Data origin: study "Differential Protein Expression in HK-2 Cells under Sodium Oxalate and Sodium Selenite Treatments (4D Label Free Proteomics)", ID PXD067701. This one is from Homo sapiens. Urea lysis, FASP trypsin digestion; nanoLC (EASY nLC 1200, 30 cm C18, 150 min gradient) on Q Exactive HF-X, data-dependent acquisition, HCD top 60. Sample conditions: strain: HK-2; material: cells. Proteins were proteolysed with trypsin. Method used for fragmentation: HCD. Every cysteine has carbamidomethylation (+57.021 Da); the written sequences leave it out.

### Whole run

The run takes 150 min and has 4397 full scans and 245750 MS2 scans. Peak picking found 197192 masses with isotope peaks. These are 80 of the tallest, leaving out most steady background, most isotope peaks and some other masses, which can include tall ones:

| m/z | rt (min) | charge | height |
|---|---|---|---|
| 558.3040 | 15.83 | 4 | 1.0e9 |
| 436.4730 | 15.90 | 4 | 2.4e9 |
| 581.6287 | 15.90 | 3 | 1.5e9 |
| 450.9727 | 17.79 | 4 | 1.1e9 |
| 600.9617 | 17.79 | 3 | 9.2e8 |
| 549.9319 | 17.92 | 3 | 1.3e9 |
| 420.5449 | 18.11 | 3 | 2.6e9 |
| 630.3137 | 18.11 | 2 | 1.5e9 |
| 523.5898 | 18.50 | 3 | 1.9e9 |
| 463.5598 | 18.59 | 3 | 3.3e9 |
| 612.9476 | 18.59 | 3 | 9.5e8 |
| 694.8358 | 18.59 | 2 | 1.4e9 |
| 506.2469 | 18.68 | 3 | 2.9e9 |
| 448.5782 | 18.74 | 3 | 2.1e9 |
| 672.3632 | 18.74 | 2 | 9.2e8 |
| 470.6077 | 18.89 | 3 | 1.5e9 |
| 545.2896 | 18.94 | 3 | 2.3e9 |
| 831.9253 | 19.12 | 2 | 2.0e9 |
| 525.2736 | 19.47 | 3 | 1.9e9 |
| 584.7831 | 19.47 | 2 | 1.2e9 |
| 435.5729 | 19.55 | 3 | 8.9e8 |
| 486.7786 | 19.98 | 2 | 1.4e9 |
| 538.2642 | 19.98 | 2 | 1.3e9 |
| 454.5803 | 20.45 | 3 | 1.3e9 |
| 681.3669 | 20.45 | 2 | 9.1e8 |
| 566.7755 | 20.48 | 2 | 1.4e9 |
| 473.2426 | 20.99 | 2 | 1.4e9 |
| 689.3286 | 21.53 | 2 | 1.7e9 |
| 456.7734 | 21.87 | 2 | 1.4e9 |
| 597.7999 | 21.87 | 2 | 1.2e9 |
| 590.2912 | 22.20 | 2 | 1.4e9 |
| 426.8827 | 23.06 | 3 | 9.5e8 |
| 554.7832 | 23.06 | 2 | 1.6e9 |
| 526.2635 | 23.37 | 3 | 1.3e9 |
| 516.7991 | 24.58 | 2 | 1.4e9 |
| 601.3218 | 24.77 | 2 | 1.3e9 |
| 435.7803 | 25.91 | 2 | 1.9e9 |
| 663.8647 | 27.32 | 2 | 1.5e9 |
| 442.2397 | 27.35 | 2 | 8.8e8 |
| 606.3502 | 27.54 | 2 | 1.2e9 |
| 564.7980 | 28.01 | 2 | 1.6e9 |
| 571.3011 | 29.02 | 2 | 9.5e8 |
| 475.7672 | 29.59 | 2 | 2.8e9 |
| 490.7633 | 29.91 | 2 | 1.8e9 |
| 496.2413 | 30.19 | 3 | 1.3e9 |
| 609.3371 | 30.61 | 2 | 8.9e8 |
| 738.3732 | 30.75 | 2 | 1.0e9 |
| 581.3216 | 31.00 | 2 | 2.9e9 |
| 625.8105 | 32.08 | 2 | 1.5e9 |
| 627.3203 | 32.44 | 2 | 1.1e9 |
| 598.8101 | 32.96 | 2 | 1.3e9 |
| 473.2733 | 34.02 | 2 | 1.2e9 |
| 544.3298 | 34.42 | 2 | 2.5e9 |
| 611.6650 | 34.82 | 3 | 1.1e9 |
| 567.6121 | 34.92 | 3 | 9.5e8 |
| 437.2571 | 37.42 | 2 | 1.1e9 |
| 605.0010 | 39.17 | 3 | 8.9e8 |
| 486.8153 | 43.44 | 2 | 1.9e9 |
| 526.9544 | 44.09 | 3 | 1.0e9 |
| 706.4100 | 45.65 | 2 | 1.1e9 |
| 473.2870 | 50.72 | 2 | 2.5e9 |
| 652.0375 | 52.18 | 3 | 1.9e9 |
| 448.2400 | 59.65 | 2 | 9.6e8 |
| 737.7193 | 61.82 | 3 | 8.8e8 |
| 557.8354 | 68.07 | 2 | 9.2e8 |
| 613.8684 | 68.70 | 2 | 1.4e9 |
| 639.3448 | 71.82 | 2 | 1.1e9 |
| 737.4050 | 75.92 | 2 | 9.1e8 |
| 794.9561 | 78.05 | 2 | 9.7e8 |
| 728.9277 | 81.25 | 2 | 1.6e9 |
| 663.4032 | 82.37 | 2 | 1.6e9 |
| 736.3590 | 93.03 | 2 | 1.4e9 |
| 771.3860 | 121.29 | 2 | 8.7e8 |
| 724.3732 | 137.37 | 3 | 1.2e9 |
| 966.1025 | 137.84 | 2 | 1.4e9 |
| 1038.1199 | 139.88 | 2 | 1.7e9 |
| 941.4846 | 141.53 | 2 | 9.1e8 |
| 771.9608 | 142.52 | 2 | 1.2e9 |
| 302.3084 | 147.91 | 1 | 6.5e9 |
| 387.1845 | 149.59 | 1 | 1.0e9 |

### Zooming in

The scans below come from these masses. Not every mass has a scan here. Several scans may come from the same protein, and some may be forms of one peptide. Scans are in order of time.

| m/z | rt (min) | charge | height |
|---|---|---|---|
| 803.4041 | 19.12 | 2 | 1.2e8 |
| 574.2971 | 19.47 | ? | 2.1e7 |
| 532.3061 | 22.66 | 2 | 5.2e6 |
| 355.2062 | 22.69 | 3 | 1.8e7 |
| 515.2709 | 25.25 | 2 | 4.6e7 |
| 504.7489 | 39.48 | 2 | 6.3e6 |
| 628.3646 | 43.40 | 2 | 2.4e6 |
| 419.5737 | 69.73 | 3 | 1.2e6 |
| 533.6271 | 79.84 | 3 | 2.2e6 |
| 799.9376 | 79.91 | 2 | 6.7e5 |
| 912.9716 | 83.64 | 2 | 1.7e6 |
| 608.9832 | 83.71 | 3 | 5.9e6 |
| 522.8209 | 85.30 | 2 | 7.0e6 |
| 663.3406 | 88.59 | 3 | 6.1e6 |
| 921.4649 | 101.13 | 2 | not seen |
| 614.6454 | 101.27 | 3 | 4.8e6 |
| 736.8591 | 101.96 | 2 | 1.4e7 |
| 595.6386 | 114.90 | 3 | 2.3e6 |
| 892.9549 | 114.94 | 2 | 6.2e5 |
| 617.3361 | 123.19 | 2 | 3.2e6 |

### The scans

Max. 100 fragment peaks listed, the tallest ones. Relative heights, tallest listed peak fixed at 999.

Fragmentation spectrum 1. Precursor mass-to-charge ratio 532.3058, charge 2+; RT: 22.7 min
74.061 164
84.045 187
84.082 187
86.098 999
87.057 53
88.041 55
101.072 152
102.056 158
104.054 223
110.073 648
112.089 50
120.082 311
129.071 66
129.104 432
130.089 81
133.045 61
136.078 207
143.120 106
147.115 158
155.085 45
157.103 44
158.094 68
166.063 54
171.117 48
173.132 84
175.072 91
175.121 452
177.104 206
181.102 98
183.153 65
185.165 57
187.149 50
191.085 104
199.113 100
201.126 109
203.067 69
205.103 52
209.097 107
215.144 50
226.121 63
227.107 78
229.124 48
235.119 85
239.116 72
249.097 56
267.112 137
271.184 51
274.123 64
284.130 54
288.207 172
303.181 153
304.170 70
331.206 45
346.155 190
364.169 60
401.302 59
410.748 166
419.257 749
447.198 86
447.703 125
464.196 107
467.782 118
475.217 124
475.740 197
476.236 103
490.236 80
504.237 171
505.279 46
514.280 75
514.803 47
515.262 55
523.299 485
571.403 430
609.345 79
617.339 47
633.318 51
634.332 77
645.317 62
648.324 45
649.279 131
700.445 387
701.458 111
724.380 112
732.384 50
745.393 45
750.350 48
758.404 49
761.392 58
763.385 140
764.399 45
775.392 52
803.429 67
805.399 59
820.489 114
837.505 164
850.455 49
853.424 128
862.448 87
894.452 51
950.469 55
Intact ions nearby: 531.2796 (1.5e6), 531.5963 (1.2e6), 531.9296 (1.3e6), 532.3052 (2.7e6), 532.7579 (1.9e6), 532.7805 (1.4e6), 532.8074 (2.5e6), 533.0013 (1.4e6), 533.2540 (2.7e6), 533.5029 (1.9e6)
Suggested sequence: EPHEGLLLR
Estimated confidence: 0.99
Peak labels: imm(E-H2O) at 84.045; imm(L/I) at 86.098; a1 at 102.056; imm(H) at 110.073; imm(R-NH3) at 112.089; y1-NH3 at 158.094; y1 at 175.121; a2 at 199.113; b2-H2O at 209.097; b2 at 227.107; y2 at 288.207; b3-H2O at 346.155; b3 at 364.169; y7-NH3(2+) at 410.748; y7(2+) at 419.257; y8(2+) at 467.782; p-H2O(2+) at 523.299; y5 at 571.403; y6 at 700.445; y7 at 837.505

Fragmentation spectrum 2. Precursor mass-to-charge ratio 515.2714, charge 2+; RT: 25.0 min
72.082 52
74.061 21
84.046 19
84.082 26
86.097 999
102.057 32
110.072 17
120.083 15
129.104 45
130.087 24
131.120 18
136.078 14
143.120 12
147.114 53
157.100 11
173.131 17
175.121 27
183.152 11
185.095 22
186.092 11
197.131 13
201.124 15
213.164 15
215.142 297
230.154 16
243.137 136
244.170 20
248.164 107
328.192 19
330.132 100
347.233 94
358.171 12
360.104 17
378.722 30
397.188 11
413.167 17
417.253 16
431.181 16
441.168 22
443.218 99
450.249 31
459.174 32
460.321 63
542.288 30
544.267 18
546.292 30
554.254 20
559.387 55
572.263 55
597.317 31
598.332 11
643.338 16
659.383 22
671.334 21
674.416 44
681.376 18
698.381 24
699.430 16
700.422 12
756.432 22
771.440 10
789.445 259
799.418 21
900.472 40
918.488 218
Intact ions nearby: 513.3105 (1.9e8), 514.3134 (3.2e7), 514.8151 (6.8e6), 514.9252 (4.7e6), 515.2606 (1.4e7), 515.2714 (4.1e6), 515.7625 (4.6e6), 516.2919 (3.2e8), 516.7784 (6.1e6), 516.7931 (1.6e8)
Suggested sequence: EGSPLELER
Estimated confidence: 0.75
Peak labels: imm(E-H2O) at 84.046; imm(L/I) at 86.097; a1 at 102.057; y1 at 175.121; y6(2+) at 378.722; y3 at 417.253; y4 at 546.292; y5 at 659.383; y6 at 756.432; y8 at 900.472

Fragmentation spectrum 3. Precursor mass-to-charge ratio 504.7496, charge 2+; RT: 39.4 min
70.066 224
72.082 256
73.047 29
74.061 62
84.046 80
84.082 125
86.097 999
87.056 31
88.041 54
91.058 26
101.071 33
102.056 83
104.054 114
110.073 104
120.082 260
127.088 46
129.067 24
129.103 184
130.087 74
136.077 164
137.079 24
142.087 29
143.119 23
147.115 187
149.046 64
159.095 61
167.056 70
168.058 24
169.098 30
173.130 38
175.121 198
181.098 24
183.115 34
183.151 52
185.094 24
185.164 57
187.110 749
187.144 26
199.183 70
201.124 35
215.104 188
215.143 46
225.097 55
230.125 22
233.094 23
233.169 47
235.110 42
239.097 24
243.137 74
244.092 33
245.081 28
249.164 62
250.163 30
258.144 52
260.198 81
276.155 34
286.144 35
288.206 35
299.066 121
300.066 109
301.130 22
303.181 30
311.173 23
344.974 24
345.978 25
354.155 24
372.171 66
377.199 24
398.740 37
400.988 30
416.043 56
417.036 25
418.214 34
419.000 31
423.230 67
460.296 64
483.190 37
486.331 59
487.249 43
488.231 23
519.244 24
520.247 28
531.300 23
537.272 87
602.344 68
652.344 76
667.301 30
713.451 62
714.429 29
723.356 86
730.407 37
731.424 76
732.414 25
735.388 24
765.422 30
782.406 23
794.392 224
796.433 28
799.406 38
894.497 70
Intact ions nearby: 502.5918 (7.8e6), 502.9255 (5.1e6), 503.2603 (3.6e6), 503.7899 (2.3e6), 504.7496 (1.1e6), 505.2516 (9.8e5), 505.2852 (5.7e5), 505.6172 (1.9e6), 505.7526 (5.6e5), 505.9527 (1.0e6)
Suggested sequence: DVAWNFEK
Estimated confidence: 0.99
Peak labels: imm(V) at 72.082; imm(E-H2O) at 84.046; imm(K-NH3) at 84.082; imm(N) at 87.056; a1 at 88.041; imm(E) at 102.056; imm(F) at 120.082; y1-H2O at 129.103; y1-NH3 at 130.087; y1 at 147.115; imm(W) at 159.095; a2 at 187.110; b2 at 215.104; a3 at 258.144; y2 at 276.155; b3 at 286.144; internal AWN at 372.171; y3 at 423.230; internal AWNF at 519.244; y4-NH3 at 520.247; y4 at 537.272; y5 at 723.356; y6 at 794.392

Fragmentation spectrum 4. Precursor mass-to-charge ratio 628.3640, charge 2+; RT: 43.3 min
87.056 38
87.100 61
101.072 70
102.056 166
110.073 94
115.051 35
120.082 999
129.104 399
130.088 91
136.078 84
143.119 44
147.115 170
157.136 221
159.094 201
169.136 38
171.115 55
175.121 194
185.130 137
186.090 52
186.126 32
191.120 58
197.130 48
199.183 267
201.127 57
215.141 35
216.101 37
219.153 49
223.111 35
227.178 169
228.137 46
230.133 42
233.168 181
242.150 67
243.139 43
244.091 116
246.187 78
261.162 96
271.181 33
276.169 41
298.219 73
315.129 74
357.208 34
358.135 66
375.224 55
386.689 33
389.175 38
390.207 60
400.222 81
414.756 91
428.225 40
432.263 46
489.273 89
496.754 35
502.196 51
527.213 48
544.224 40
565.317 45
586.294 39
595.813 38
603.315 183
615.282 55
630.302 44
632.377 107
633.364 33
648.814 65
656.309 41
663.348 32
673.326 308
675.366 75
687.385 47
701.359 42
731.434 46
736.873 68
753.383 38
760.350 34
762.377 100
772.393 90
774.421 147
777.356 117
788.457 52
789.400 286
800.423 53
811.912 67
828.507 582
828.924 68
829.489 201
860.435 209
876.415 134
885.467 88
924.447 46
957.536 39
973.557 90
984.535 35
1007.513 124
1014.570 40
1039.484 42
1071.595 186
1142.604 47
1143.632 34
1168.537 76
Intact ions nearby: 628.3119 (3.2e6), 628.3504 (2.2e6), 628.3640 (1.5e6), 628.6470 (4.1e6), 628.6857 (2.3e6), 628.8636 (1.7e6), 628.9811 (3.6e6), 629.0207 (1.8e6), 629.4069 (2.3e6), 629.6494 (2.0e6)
Suggested sequence: LAGGEPVSLGSLR
Estimated confidence: 0.99
Peak labels: imm(E) at 102.056; a2 at 157.136; y1 at 175.121; b2 at 185.130; b3 at 242.150; y2-NH3 at 271.181; a5 at 400.222; y8(2+) at 414.756; b5 at 428.225; y4 at 432.263; y6 at 632.377; y7 at 731.434; y8 at 828.507; y9 at 957.536; y10 at 1014.570; y11 at 1071.595; y12 at 1142.604

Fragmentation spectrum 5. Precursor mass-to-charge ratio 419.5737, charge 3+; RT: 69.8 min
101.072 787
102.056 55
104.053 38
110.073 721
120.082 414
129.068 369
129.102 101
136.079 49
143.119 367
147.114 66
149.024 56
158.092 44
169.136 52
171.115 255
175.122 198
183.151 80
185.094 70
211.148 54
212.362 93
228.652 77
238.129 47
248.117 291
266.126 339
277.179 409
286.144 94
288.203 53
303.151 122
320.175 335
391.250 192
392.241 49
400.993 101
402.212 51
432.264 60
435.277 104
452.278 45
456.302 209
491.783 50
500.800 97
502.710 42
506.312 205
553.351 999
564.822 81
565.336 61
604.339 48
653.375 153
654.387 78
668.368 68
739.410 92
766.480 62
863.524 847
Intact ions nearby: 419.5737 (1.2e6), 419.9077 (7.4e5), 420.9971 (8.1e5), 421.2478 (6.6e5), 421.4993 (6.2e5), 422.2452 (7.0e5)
Suggested sequence: GAGAHPLFAFLR
Estimated confidence: 0.99
Peak labels: a2 at 101.072; imm(H) at 110.073; imm(F) at 120.082; b2 at 129.068; a3 at 158.092; y1 at 175.122; internal PL-CO at 183.151; internal PL at 211.148; internal GAH at 266.126; y2 at 288.203; y7(2+) at 432.264; y3 at 435.277; y8(2+) at 500.800; y4 at 506.312; y10(2+) at 564.822; y5 at 653.375; y6 at 766.480; y7 at 863.524

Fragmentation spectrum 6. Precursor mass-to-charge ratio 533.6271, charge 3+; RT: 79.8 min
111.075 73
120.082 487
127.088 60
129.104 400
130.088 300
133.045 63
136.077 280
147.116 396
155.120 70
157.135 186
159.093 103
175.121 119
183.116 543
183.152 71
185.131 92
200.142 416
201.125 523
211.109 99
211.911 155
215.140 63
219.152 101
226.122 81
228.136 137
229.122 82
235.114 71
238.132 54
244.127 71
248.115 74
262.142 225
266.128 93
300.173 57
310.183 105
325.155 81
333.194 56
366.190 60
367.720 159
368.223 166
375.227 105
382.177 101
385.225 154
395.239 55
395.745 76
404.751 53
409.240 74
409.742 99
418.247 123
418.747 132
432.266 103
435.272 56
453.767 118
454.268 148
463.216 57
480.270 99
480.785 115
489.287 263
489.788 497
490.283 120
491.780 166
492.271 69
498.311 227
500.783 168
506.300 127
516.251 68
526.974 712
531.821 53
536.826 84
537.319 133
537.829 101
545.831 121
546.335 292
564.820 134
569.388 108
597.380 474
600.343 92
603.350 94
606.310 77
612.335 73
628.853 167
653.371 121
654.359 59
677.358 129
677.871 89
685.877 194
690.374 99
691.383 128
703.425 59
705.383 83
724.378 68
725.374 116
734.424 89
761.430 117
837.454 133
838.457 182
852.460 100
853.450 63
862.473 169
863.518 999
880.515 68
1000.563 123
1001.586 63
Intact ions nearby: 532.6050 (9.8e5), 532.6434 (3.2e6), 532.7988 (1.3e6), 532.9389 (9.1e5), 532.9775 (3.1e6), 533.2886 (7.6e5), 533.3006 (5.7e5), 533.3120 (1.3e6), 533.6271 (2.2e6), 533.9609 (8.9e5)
Relative to scan 5, this peptide measures about 342.16 Da heavier. Recurring here: that scan's y1, y3, y4, y5, y7, y7(2+) and y10(2+).
Suggested sequence: EVNGAGAHPLFAFLR
Estimated confidence: 0.99
Peak labels: imm(F) at 120.082; y1 at 175.121; a2 at 201.125; b2-H2O at 211.109; b2 at 229.122; internal GAH at 266.128; b3-H2O at 325.155; y6-NH3(2+) at 375.227; b4-H2O at 382.177; y3-NH3 at 418.247; y7(2+) at 432.266; y3 at 435.272; y4-NH3 at 489.287; y8-NH3(2+) at 492.271; y8(2+) at 500.783; y4 at 506.300; y10(2+) at 564.820; y11(2+) at 600.343; y12(2+) at 628.853; y5 at 653.371; y13-NH3(2+) at 677.358; y13(2+) at 685.877; y7 at 863.518; y8 at 1000.563

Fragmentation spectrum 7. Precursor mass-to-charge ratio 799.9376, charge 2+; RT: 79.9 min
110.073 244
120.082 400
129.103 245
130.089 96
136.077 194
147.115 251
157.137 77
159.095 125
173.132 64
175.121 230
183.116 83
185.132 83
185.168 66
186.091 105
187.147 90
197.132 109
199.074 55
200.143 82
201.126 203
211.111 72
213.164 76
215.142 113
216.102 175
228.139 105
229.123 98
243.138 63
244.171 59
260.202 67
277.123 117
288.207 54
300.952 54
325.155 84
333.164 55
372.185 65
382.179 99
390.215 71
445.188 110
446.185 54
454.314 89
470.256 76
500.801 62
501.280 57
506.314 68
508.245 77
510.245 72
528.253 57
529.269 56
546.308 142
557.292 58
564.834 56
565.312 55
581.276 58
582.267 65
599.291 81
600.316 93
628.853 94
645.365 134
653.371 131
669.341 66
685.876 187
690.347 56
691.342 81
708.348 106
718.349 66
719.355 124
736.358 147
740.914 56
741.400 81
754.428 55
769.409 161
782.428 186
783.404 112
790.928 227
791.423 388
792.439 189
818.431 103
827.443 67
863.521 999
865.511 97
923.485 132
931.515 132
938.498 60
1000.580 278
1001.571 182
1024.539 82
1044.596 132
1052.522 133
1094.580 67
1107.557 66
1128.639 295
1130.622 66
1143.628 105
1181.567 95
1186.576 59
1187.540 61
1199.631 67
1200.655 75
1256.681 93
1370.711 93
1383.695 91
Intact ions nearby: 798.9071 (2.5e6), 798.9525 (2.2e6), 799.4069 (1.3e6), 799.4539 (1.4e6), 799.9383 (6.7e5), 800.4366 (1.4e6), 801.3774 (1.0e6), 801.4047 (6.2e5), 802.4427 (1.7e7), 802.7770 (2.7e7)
Same neutral mass as scan 6, in a different charge state and at about the same time. Recurring here: scan 6's b2, y1, y5, y7, y8, y10(2+), y12(2+) and y13(2+).
Suggested sequence: EVNGAGAHPLFAFLR
Estimated confidence: 0.99
Peak labels: imm(H) at 110.073; imm(F) at 120.082; y1 at 175.121; internal GAG at 186.091; a2 at 201.126; b2-H2O at 211.111; b2 at 229.123; y2 at 288.207; b3-H2O at 325.155; b4-H2O at 382.179; y8(2+) at 500.801; y4 at 506.314; b6 at 528.253; y10(2+) at 564.834; b7-H2O at 581.276; b7-NH3 at 582.267; b7 at 599.291; y12(2+) at 628.853; y5 at 653.371; y13(2+) at 685.876; p-H2O(2+) at 790.928; p-NH3(2+) at 791.423; y7 at 863.521; y8 at 1000.580; y10 at 1128.639; y12 at 1256.681; y13 at 1370.711

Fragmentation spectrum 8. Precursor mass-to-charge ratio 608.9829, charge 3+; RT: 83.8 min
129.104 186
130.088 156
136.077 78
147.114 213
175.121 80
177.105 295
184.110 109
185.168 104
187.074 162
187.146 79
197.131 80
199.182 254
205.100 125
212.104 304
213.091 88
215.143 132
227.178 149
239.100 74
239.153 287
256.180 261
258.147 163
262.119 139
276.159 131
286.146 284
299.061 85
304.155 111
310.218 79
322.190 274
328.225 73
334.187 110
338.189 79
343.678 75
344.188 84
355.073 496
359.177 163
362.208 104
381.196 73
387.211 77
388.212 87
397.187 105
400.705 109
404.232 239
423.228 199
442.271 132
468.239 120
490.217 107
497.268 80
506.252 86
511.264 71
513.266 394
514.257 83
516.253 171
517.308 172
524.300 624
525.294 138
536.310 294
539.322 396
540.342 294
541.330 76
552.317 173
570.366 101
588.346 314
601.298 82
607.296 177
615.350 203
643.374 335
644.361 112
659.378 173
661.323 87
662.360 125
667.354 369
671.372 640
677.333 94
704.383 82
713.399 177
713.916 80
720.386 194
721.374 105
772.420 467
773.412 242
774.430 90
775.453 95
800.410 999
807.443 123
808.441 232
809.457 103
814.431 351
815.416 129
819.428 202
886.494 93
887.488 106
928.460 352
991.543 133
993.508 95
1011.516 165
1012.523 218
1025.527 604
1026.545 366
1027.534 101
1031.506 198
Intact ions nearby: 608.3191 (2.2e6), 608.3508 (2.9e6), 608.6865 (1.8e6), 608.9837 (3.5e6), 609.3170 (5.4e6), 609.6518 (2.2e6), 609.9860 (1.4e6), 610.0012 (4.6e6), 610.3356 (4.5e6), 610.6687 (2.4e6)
Suggested sequence: VRPGGGFEPNFMLFEK
Estimated confidence: 0.99
Peak labels: y1-H2O at 129.104; y1-NH3 at 130.088; y1 at 147.114; internal PGG at 212.104; b2-NH3 at 239.153; b2 at 256.180; y2-H2O at 258.147; internal GGF at 262.119; y2 at 276.159; y5(2+) at 334.187; internal PNF at 359.177; b8(2+) at 400.705; y3 at 423.228; internal PNFM at 490.217; b10(2+) at 506.252; y8(2+) at 513.266; b6 at 524.300; y4 at 536.310; a7 at 643.374; y5 at 667.354; b7 at 671.372; a8 at 772.420; b8 at 800.410; y6 at 814.431; y7 at 928.460; b10-H2O at 993.508; b10 at 1011.516; y8 at 1025.527

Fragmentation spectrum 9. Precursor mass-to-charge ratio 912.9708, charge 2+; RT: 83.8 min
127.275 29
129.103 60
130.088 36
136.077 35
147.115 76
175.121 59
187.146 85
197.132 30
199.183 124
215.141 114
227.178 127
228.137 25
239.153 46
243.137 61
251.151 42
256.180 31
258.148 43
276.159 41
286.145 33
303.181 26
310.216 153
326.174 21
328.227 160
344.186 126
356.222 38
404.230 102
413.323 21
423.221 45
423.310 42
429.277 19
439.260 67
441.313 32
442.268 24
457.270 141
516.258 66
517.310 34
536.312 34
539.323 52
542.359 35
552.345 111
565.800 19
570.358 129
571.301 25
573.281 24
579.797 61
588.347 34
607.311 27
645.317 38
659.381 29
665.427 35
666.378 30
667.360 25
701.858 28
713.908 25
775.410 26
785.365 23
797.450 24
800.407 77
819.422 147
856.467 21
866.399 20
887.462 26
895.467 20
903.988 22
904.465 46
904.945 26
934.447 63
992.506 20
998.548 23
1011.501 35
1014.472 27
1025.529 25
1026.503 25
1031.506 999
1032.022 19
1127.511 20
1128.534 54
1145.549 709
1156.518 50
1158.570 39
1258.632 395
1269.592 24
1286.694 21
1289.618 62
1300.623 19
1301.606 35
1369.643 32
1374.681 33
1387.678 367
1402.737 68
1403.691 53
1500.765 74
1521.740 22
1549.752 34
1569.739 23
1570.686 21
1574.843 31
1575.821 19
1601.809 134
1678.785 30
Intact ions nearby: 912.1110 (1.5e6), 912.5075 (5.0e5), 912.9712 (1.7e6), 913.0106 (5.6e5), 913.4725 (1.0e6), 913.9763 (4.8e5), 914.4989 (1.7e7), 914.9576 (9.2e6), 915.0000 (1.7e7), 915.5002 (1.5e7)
Same neutral mass as scan 8, in a different charge state and at about the same time. Recurring here: that scan's b8, b10, y1, y2, y3, y4, y5 and y8.
Suggested sequence: VRPGGGFEPNFMLFEK
Estimated confidence: 0.90
Peak labels: y1-H2O at 129.103; y1-NH3 at 130.088; y1 at 147.115; b2-NH3 at 239.153; b2 at 256.180; y2-H2O at 258.148; y2 at 276.159; y3 at 423.221; y4 at 536.312; b11(2+) at 579.797; b12(2+) at 645.317; y5 at 667.360; b13(2+) at 701.858; y14(2+) at 785.365; b8 at 800.407; p-NH3(2+) at 904.465; b10 at 1011.501; y8 at 1025.529; b11 at 1158.570; b12 at 1289.618; y10 at 1301.606; b14 at 1549.752; y14 at 1569.739; b15 at 1678.785

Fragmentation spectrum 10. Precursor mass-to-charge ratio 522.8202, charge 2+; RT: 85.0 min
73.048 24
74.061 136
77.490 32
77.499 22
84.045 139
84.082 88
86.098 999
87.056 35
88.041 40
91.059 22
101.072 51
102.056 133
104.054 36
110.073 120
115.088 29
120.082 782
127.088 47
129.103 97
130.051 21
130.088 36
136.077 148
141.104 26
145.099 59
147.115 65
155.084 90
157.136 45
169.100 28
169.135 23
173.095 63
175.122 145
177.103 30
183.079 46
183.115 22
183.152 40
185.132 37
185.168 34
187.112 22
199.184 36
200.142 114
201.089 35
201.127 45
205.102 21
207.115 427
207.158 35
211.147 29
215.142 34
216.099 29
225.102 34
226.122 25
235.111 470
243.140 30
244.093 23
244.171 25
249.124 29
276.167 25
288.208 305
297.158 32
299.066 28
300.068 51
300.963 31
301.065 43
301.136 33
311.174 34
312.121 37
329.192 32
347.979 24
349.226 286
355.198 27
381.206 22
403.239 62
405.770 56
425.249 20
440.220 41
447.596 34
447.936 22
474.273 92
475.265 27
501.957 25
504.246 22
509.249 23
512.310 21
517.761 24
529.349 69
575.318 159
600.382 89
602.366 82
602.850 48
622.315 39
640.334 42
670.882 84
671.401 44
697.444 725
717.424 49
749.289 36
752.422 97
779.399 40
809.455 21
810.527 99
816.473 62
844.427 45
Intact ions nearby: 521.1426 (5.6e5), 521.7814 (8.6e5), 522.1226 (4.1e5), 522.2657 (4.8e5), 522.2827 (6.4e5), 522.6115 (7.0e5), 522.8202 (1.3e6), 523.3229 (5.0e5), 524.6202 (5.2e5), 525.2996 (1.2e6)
Suggested sequence: SFLPAQLLR
Estimated confidence: 0.98
Peak labels: imm(Q-NH3) at 84.045; imm(L/I) at 86.098; imm(Q) at 101.072; imm(F) at 120.082; internal PA-CO at 141.104; internal PA at 169.100; y1 at 175.122; internal LP-CO at 183.152; a2 at 207.115; internal LP at 211.147; b2 at 235.111; y2 at 288.208; internal PAQ at 297.158; y6(2+) at 349.226; y7(2+) at 405.770; y4 at 529.349; y5 at 600.382; y6 at 697.444; y7 at 810.527

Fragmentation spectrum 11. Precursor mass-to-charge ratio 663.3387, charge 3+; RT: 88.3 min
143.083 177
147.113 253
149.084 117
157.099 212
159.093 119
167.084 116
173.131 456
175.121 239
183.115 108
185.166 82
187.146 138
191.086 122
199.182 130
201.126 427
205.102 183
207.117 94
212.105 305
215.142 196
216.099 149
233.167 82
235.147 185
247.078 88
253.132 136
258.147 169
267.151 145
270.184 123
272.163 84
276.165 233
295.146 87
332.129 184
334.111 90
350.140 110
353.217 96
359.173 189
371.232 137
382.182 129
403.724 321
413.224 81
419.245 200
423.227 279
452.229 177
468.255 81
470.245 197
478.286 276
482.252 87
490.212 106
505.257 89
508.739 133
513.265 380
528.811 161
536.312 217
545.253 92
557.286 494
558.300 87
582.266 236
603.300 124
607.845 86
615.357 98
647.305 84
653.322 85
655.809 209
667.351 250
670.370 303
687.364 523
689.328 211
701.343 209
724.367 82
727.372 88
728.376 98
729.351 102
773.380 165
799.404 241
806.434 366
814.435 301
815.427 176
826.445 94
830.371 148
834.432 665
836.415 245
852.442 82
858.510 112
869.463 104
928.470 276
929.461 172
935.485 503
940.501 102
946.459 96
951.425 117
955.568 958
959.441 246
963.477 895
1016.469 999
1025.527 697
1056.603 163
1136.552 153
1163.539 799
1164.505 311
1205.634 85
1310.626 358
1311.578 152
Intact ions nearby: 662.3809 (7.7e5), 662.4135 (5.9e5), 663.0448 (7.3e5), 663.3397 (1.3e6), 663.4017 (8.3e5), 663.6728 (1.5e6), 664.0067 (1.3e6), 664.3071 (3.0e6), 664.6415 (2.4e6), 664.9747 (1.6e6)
Compared with scan 9, the neutral mass is about 163.07 Da heavier. Recurring here: that scan's y1, y3, y4, y5 and y8. Moved by the same mass: scan 9's b2 to 419.245 (b3 here), b8 to 963.477 (b9 here).
Suggested sequence: YVRPGGGFEPNFMLFEK
Estimated confidence: 0.99
Peak labels: y1 at 147.113; internal PGG at 212.105; a2 at 235.147; y2-H2O at 258.147; internal PNF at 359.173; b3 at 419.245; y3 at 423.227; y8(2+) at 513.265; y4 at 536.312; internal PNFML at 603.300; y5 at 667.351; b7 at 687.364; a8 at 806.434; b8 at 834.432; y7 at 928.470; a9 at 935.485; b9-NH3 at 946.459; b9 at 963.477; y8 at 1025.527; y9-H2O at 1136.552

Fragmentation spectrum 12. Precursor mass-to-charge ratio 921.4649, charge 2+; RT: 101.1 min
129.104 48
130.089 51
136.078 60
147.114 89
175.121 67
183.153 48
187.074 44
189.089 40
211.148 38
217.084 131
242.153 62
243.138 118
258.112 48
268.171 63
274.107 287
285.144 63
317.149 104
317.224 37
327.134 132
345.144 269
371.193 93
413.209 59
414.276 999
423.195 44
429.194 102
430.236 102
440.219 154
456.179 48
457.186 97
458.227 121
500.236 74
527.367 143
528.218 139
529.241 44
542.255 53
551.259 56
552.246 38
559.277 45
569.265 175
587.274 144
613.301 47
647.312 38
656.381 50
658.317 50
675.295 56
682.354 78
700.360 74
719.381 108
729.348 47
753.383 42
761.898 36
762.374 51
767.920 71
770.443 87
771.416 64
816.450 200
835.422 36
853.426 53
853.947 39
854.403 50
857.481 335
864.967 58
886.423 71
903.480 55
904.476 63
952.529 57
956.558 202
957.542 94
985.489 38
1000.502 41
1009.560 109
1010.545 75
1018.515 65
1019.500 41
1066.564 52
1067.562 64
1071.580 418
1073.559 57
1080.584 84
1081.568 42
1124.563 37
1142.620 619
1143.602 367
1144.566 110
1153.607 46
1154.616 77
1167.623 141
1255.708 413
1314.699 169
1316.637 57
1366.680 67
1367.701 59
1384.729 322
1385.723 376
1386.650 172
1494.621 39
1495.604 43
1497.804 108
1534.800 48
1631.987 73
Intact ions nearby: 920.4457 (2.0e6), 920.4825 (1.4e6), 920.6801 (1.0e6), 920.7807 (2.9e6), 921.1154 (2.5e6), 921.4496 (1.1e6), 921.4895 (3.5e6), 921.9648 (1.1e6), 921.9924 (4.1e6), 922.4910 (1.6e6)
Suggested sequence: GDFHAFSAGPGLFSYIR
Estimated confidence: 0.90
Peak labels: imm(Y) at 136.078; y1 at 175.121; a4 at 429.194; b4 at 457.186; b5 at 528.218; b6 at 675.295; y14-NH3(2+) at 753.383; y14(2+) at 761.898; y15(2+) at 835.422; y8 at 952.529; y9 at 1009.560; y10 at 1080.584; y11 at 1167.623; y12 at 1314.699; y13-H2O at 1367.701; y13 at 1385.723

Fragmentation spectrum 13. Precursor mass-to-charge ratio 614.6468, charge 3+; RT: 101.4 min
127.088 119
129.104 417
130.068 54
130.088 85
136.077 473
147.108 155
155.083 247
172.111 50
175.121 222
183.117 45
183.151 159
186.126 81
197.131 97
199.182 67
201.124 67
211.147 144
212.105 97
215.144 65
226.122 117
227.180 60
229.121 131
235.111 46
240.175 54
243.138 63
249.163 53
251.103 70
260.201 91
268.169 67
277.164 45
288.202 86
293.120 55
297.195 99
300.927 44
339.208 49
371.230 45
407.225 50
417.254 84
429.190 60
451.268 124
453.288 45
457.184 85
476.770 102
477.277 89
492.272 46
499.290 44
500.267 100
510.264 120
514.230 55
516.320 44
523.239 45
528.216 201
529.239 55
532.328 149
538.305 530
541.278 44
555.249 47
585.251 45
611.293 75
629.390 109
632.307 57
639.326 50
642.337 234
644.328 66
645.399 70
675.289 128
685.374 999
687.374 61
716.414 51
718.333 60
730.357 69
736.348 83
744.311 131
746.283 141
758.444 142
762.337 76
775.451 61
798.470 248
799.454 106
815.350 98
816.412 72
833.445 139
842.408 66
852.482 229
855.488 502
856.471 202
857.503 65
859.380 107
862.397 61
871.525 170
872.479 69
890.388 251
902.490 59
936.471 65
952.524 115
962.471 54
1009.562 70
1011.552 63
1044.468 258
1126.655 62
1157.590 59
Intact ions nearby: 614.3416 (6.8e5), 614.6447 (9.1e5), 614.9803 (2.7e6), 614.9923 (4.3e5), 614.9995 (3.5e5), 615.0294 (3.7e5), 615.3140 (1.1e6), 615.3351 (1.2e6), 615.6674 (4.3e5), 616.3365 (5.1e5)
The same neutral mass as scan 12, at another charge and at about the same time. Shared peaks include that scan's b4, b5, b6, y1, y8 and y9.
Suggested sequence: GDFHAFSAGPGLFSYIR
Estimated confidence: 0.99
Peak labels: imm(Y) at 136.077; y1 at 175.121; internal GPG at 212.105; internal AGP at 226.122; internal PGL at 268.169; y2 at 288.202; a4 at 429.190; y3 at 451.268; b4 at 457.184; y8(2+) at 476.770; b5 at 528.216; y4 at 538.305; b6 at 675.289; y5 at 685.374; b7-H2O at 744.311; b7 at 762.337; y6 at 798.470; b8-H2O at 815.350; y7 at 855.488; a9 at 862.397; b9 at 890.388; y8 at 952.524; y9 at 1009.562; b11 at 1044.468

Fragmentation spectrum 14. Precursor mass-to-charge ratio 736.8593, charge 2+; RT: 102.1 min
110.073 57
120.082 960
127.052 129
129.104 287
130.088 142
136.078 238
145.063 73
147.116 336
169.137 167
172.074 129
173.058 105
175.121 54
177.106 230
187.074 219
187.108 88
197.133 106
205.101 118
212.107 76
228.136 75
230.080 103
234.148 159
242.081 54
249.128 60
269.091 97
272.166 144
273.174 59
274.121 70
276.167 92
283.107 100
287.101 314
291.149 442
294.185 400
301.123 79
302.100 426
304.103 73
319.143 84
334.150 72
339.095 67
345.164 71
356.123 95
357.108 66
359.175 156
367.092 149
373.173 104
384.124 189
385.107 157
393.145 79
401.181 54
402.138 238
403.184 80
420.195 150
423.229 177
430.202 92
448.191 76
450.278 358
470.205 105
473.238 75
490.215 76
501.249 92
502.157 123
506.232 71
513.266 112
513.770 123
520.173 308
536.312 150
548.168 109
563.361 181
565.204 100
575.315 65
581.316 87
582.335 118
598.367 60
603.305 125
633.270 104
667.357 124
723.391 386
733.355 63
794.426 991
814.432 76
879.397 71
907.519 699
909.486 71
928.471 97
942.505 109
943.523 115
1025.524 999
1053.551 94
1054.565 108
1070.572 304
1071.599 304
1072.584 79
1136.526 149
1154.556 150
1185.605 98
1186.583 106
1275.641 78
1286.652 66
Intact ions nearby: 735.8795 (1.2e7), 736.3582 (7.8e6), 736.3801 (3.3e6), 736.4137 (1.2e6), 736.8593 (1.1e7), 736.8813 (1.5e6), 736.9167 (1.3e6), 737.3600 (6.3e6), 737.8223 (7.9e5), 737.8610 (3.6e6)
Compared with scan 8, this peptide measures about 352.22 Da lighter. Recurring here: scan 8's y1, y3, y4, y5, y6, y7, y8 and y8(2+). Moved by the same mass: scan 8's b6 to 172.074 (b3 here), b7 to 319.143 (b4 here), b8 to 448.191 (b5 here).
Suggested sequence: GGGFEPNFMLFEK
Estimated confidence: 0.98
Peak labels: imm(F) at 120.082; y1-H2O at 129.104; y1-NH3 at 130.088; y1 at 147.116; b3 at 172.074; a4 at 291.149; b4 at 319.143; internal PNF at 359.175; a5 at 420.195; y3 at 423.229; b5 at 448.191; internal PNFM at 490.215; y8(2+) at 513.266; y8(2+) M+1 at 513.770; y4 at 536.312; internal PNFML at 603.305; y5 at 667.357; y6 at 814.432; y7 at 928.471; y8 at 1025.524; y9 at 1154.556

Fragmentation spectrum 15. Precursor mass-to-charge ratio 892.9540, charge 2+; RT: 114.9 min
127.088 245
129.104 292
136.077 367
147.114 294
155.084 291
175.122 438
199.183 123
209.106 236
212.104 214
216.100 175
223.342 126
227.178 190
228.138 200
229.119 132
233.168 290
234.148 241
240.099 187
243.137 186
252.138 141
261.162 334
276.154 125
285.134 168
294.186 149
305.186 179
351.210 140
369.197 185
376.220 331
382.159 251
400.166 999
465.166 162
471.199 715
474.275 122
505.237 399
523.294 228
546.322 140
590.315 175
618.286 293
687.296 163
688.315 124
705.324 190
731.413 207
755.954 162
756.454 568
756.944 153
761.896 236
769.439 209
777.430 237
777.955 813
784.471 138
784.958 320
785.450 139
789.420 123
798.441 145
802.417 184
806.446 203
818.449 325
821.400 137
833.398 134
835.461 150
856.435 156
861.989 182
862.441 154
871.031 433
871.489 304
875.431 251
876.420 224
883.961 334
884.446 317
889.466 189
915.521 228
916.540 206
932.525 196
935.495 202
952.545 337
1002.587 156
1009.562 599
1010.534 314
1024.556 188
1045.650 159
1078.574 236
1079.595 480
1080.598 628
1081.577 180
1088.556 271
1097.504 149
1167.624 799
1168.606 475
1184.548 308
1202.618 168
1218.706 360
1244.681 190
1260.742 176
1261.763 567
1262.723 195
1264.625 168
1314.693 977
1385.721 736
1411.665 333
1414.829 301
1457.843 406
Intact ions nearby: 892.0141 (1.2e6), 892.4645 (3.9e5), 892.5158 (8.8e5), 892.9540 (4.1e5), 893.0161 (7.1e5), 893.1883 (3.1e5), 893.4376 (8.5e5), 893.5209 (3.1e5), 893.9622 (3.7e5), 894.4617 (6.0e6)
Relative to scan 12, this peptide measures about 57.02 Da lighter. Recurring here: scan 12's y1, y8, y9, y10, y11, y12, y13 and y14(2+). Shifted by that mass: that scan's b4 to 400.166 (b3 here), b5 to 471.199 (b4 here).
Suggested sequence: DFHAFSAGPGLFSYIR
Estimated confidence: 0.99
Peak labels: imm(Y) at 136.077; y1 at 175.122; internal GPG at 212.104; internal SAG at 216.100; b3-H2O at 382.159; b3 at 400.166; b4 at 471.199; b6-H2O at 687.296; y14(2+) at 761.896; y6 at 798.441; p-NH3(2+) at 884.446; y8-NH3 at 935.495; y8 at 952.545; y9 at 1009.562; y10 at 1080.598; y11 at 1167.624; y12 at 1314.693; y13 at 1385.721

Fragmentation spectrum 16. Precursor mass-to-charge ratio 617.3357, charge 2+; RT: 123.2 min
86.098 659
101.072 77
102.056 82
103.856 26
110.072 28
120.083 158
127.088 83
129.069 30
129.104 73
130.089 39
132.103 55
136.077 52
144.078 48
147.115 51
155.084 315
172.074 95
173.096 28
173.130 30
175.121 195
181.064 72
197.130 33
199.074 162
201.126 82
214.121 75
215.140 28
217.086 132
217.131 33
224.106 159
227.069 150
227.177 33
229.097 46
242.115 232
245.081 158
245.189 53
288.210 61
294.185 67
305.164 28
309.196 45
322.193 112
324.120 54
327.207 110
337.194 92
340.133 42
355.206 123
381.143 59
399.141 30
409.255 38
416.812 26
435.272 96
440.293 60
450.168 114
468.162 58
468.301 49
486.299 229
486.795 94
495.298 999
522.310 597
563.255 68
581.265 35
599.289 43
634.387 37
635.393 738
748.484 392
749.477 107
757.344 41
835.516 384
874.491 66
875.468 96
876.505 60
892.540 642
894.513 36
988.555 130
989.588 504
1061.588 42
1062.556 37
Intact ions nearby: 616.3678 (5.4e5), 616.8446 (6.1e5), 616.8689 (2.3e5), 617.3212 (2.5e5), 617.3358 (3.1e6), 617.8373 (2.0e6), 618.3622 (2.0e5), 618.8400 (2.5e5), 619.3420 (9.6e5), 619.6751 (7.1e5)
Suggested sequence: EDPGSLLSLFR
Estimated confidence: 0.99
Peak labels: imm(L/I) at 86.098; a1 at 102.056; imm(F) at 120.083; internal PG-CO at 127.088; internal PG at 155.084; internal SL-CO at 173.130; y1 at 175.121; internal SL at 201.126; a2 at 217.086; internal PGS-H2O at 224.106; b2-H2O at 227.069; internal LL at 227.177; internal PGS at 242.115; b2 at 245.081; y2-NH3 at 305.164; y5-H2O(2+) at 309.196; y2 at 322.193; b3-H2O at 324.120; b4-H2O at 381.143; y7-H2O(2+) at 409.255; y3 at 435.272; y9-H2O(2+) at 486.299; y9-NH3(2+) at 486.795; y9(2+) at 495.298; y4 at 522.310; b6-H2O at 581.265; y5 at 635.393; y6 at 748.484; y7 at 835.516; y8 at 892.540; y9 at 989.588

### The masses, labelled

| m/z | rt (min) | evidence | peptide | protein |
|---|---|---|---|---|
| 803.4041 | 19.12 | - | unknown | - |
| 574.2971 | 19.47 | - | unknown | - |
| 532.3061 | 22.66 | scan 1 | EPHEGLLLR | SLC3A2 |
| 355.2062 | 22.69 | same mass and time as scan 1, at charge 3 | EPHEGLLLR | SLC3A2 |
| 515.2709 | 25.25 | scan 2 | EGSPLELER (uncertain) | SLC3A2, if the peptide is right |
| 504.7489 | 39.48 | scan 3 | DVAWNFEK | GPX1 (or a close relative) |
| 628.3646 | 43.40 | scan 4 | LAGGEPVSLGSLR | GPX1 |
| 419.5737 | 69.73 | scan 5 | GAGAHPLFAFLR | GPX1 |
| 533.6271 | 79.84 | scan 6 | EVNGAGAHPLFAFLR | GPX1 |
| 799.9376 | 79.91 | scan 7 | EVNGAGAHPLFAFLR | GPX1 |
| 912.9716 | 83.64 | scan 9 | VRPGGGFEPNFMLFEK | GPX1 |
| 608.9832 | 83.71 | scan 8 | VRPGGGFEPNFMLFEK | GPX1 |
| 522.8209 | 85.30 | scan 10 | SFLPAQLLR | SLC3A2 |
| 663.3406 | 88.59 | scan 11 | YVRPGGGFEPNFMLFEK | GPX1 |
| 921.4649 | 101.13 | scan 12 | GDFHAFSAGPGLFSYIR | SLC3A2 |
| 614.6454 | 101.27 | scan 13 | GDFHAFSAGPGLFSYIR | SLC3A2 |
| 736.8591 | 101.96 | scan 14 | GGGFEPNFMLFEK | GPX1 |
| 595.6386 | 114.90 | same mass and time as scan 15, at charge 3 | DFHAFSAGPGLFSYIR | SLC3A2 |
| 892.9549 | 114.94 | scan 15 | DFHAFSAGPGLFSYIR | SLC3A2 |
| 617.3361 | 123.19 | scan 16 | EDPGSLLSLFR | SLC3A2 |

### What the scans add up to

- Scans 1, 10, 12, 13, 15 and 16: 5 peptides of Amino acid transporter heavy chain SLC3A2 (SLC3A2, P08195). These scans cover residues 443-451, 514-524, 539-555 and 617-625 of its 630 residues. Scan 2 may belong here too.
- Scans 3, 4, 5, 6, 7, 8, 9, 11 and 14: 7 peptides of Glutathione peroxidase 1 (GPX1, P07203). These scans cover residues 24-36, 98-114, 116-130 and 159-166 of its 203 residues. 1 of the peptides could also come from a close relative.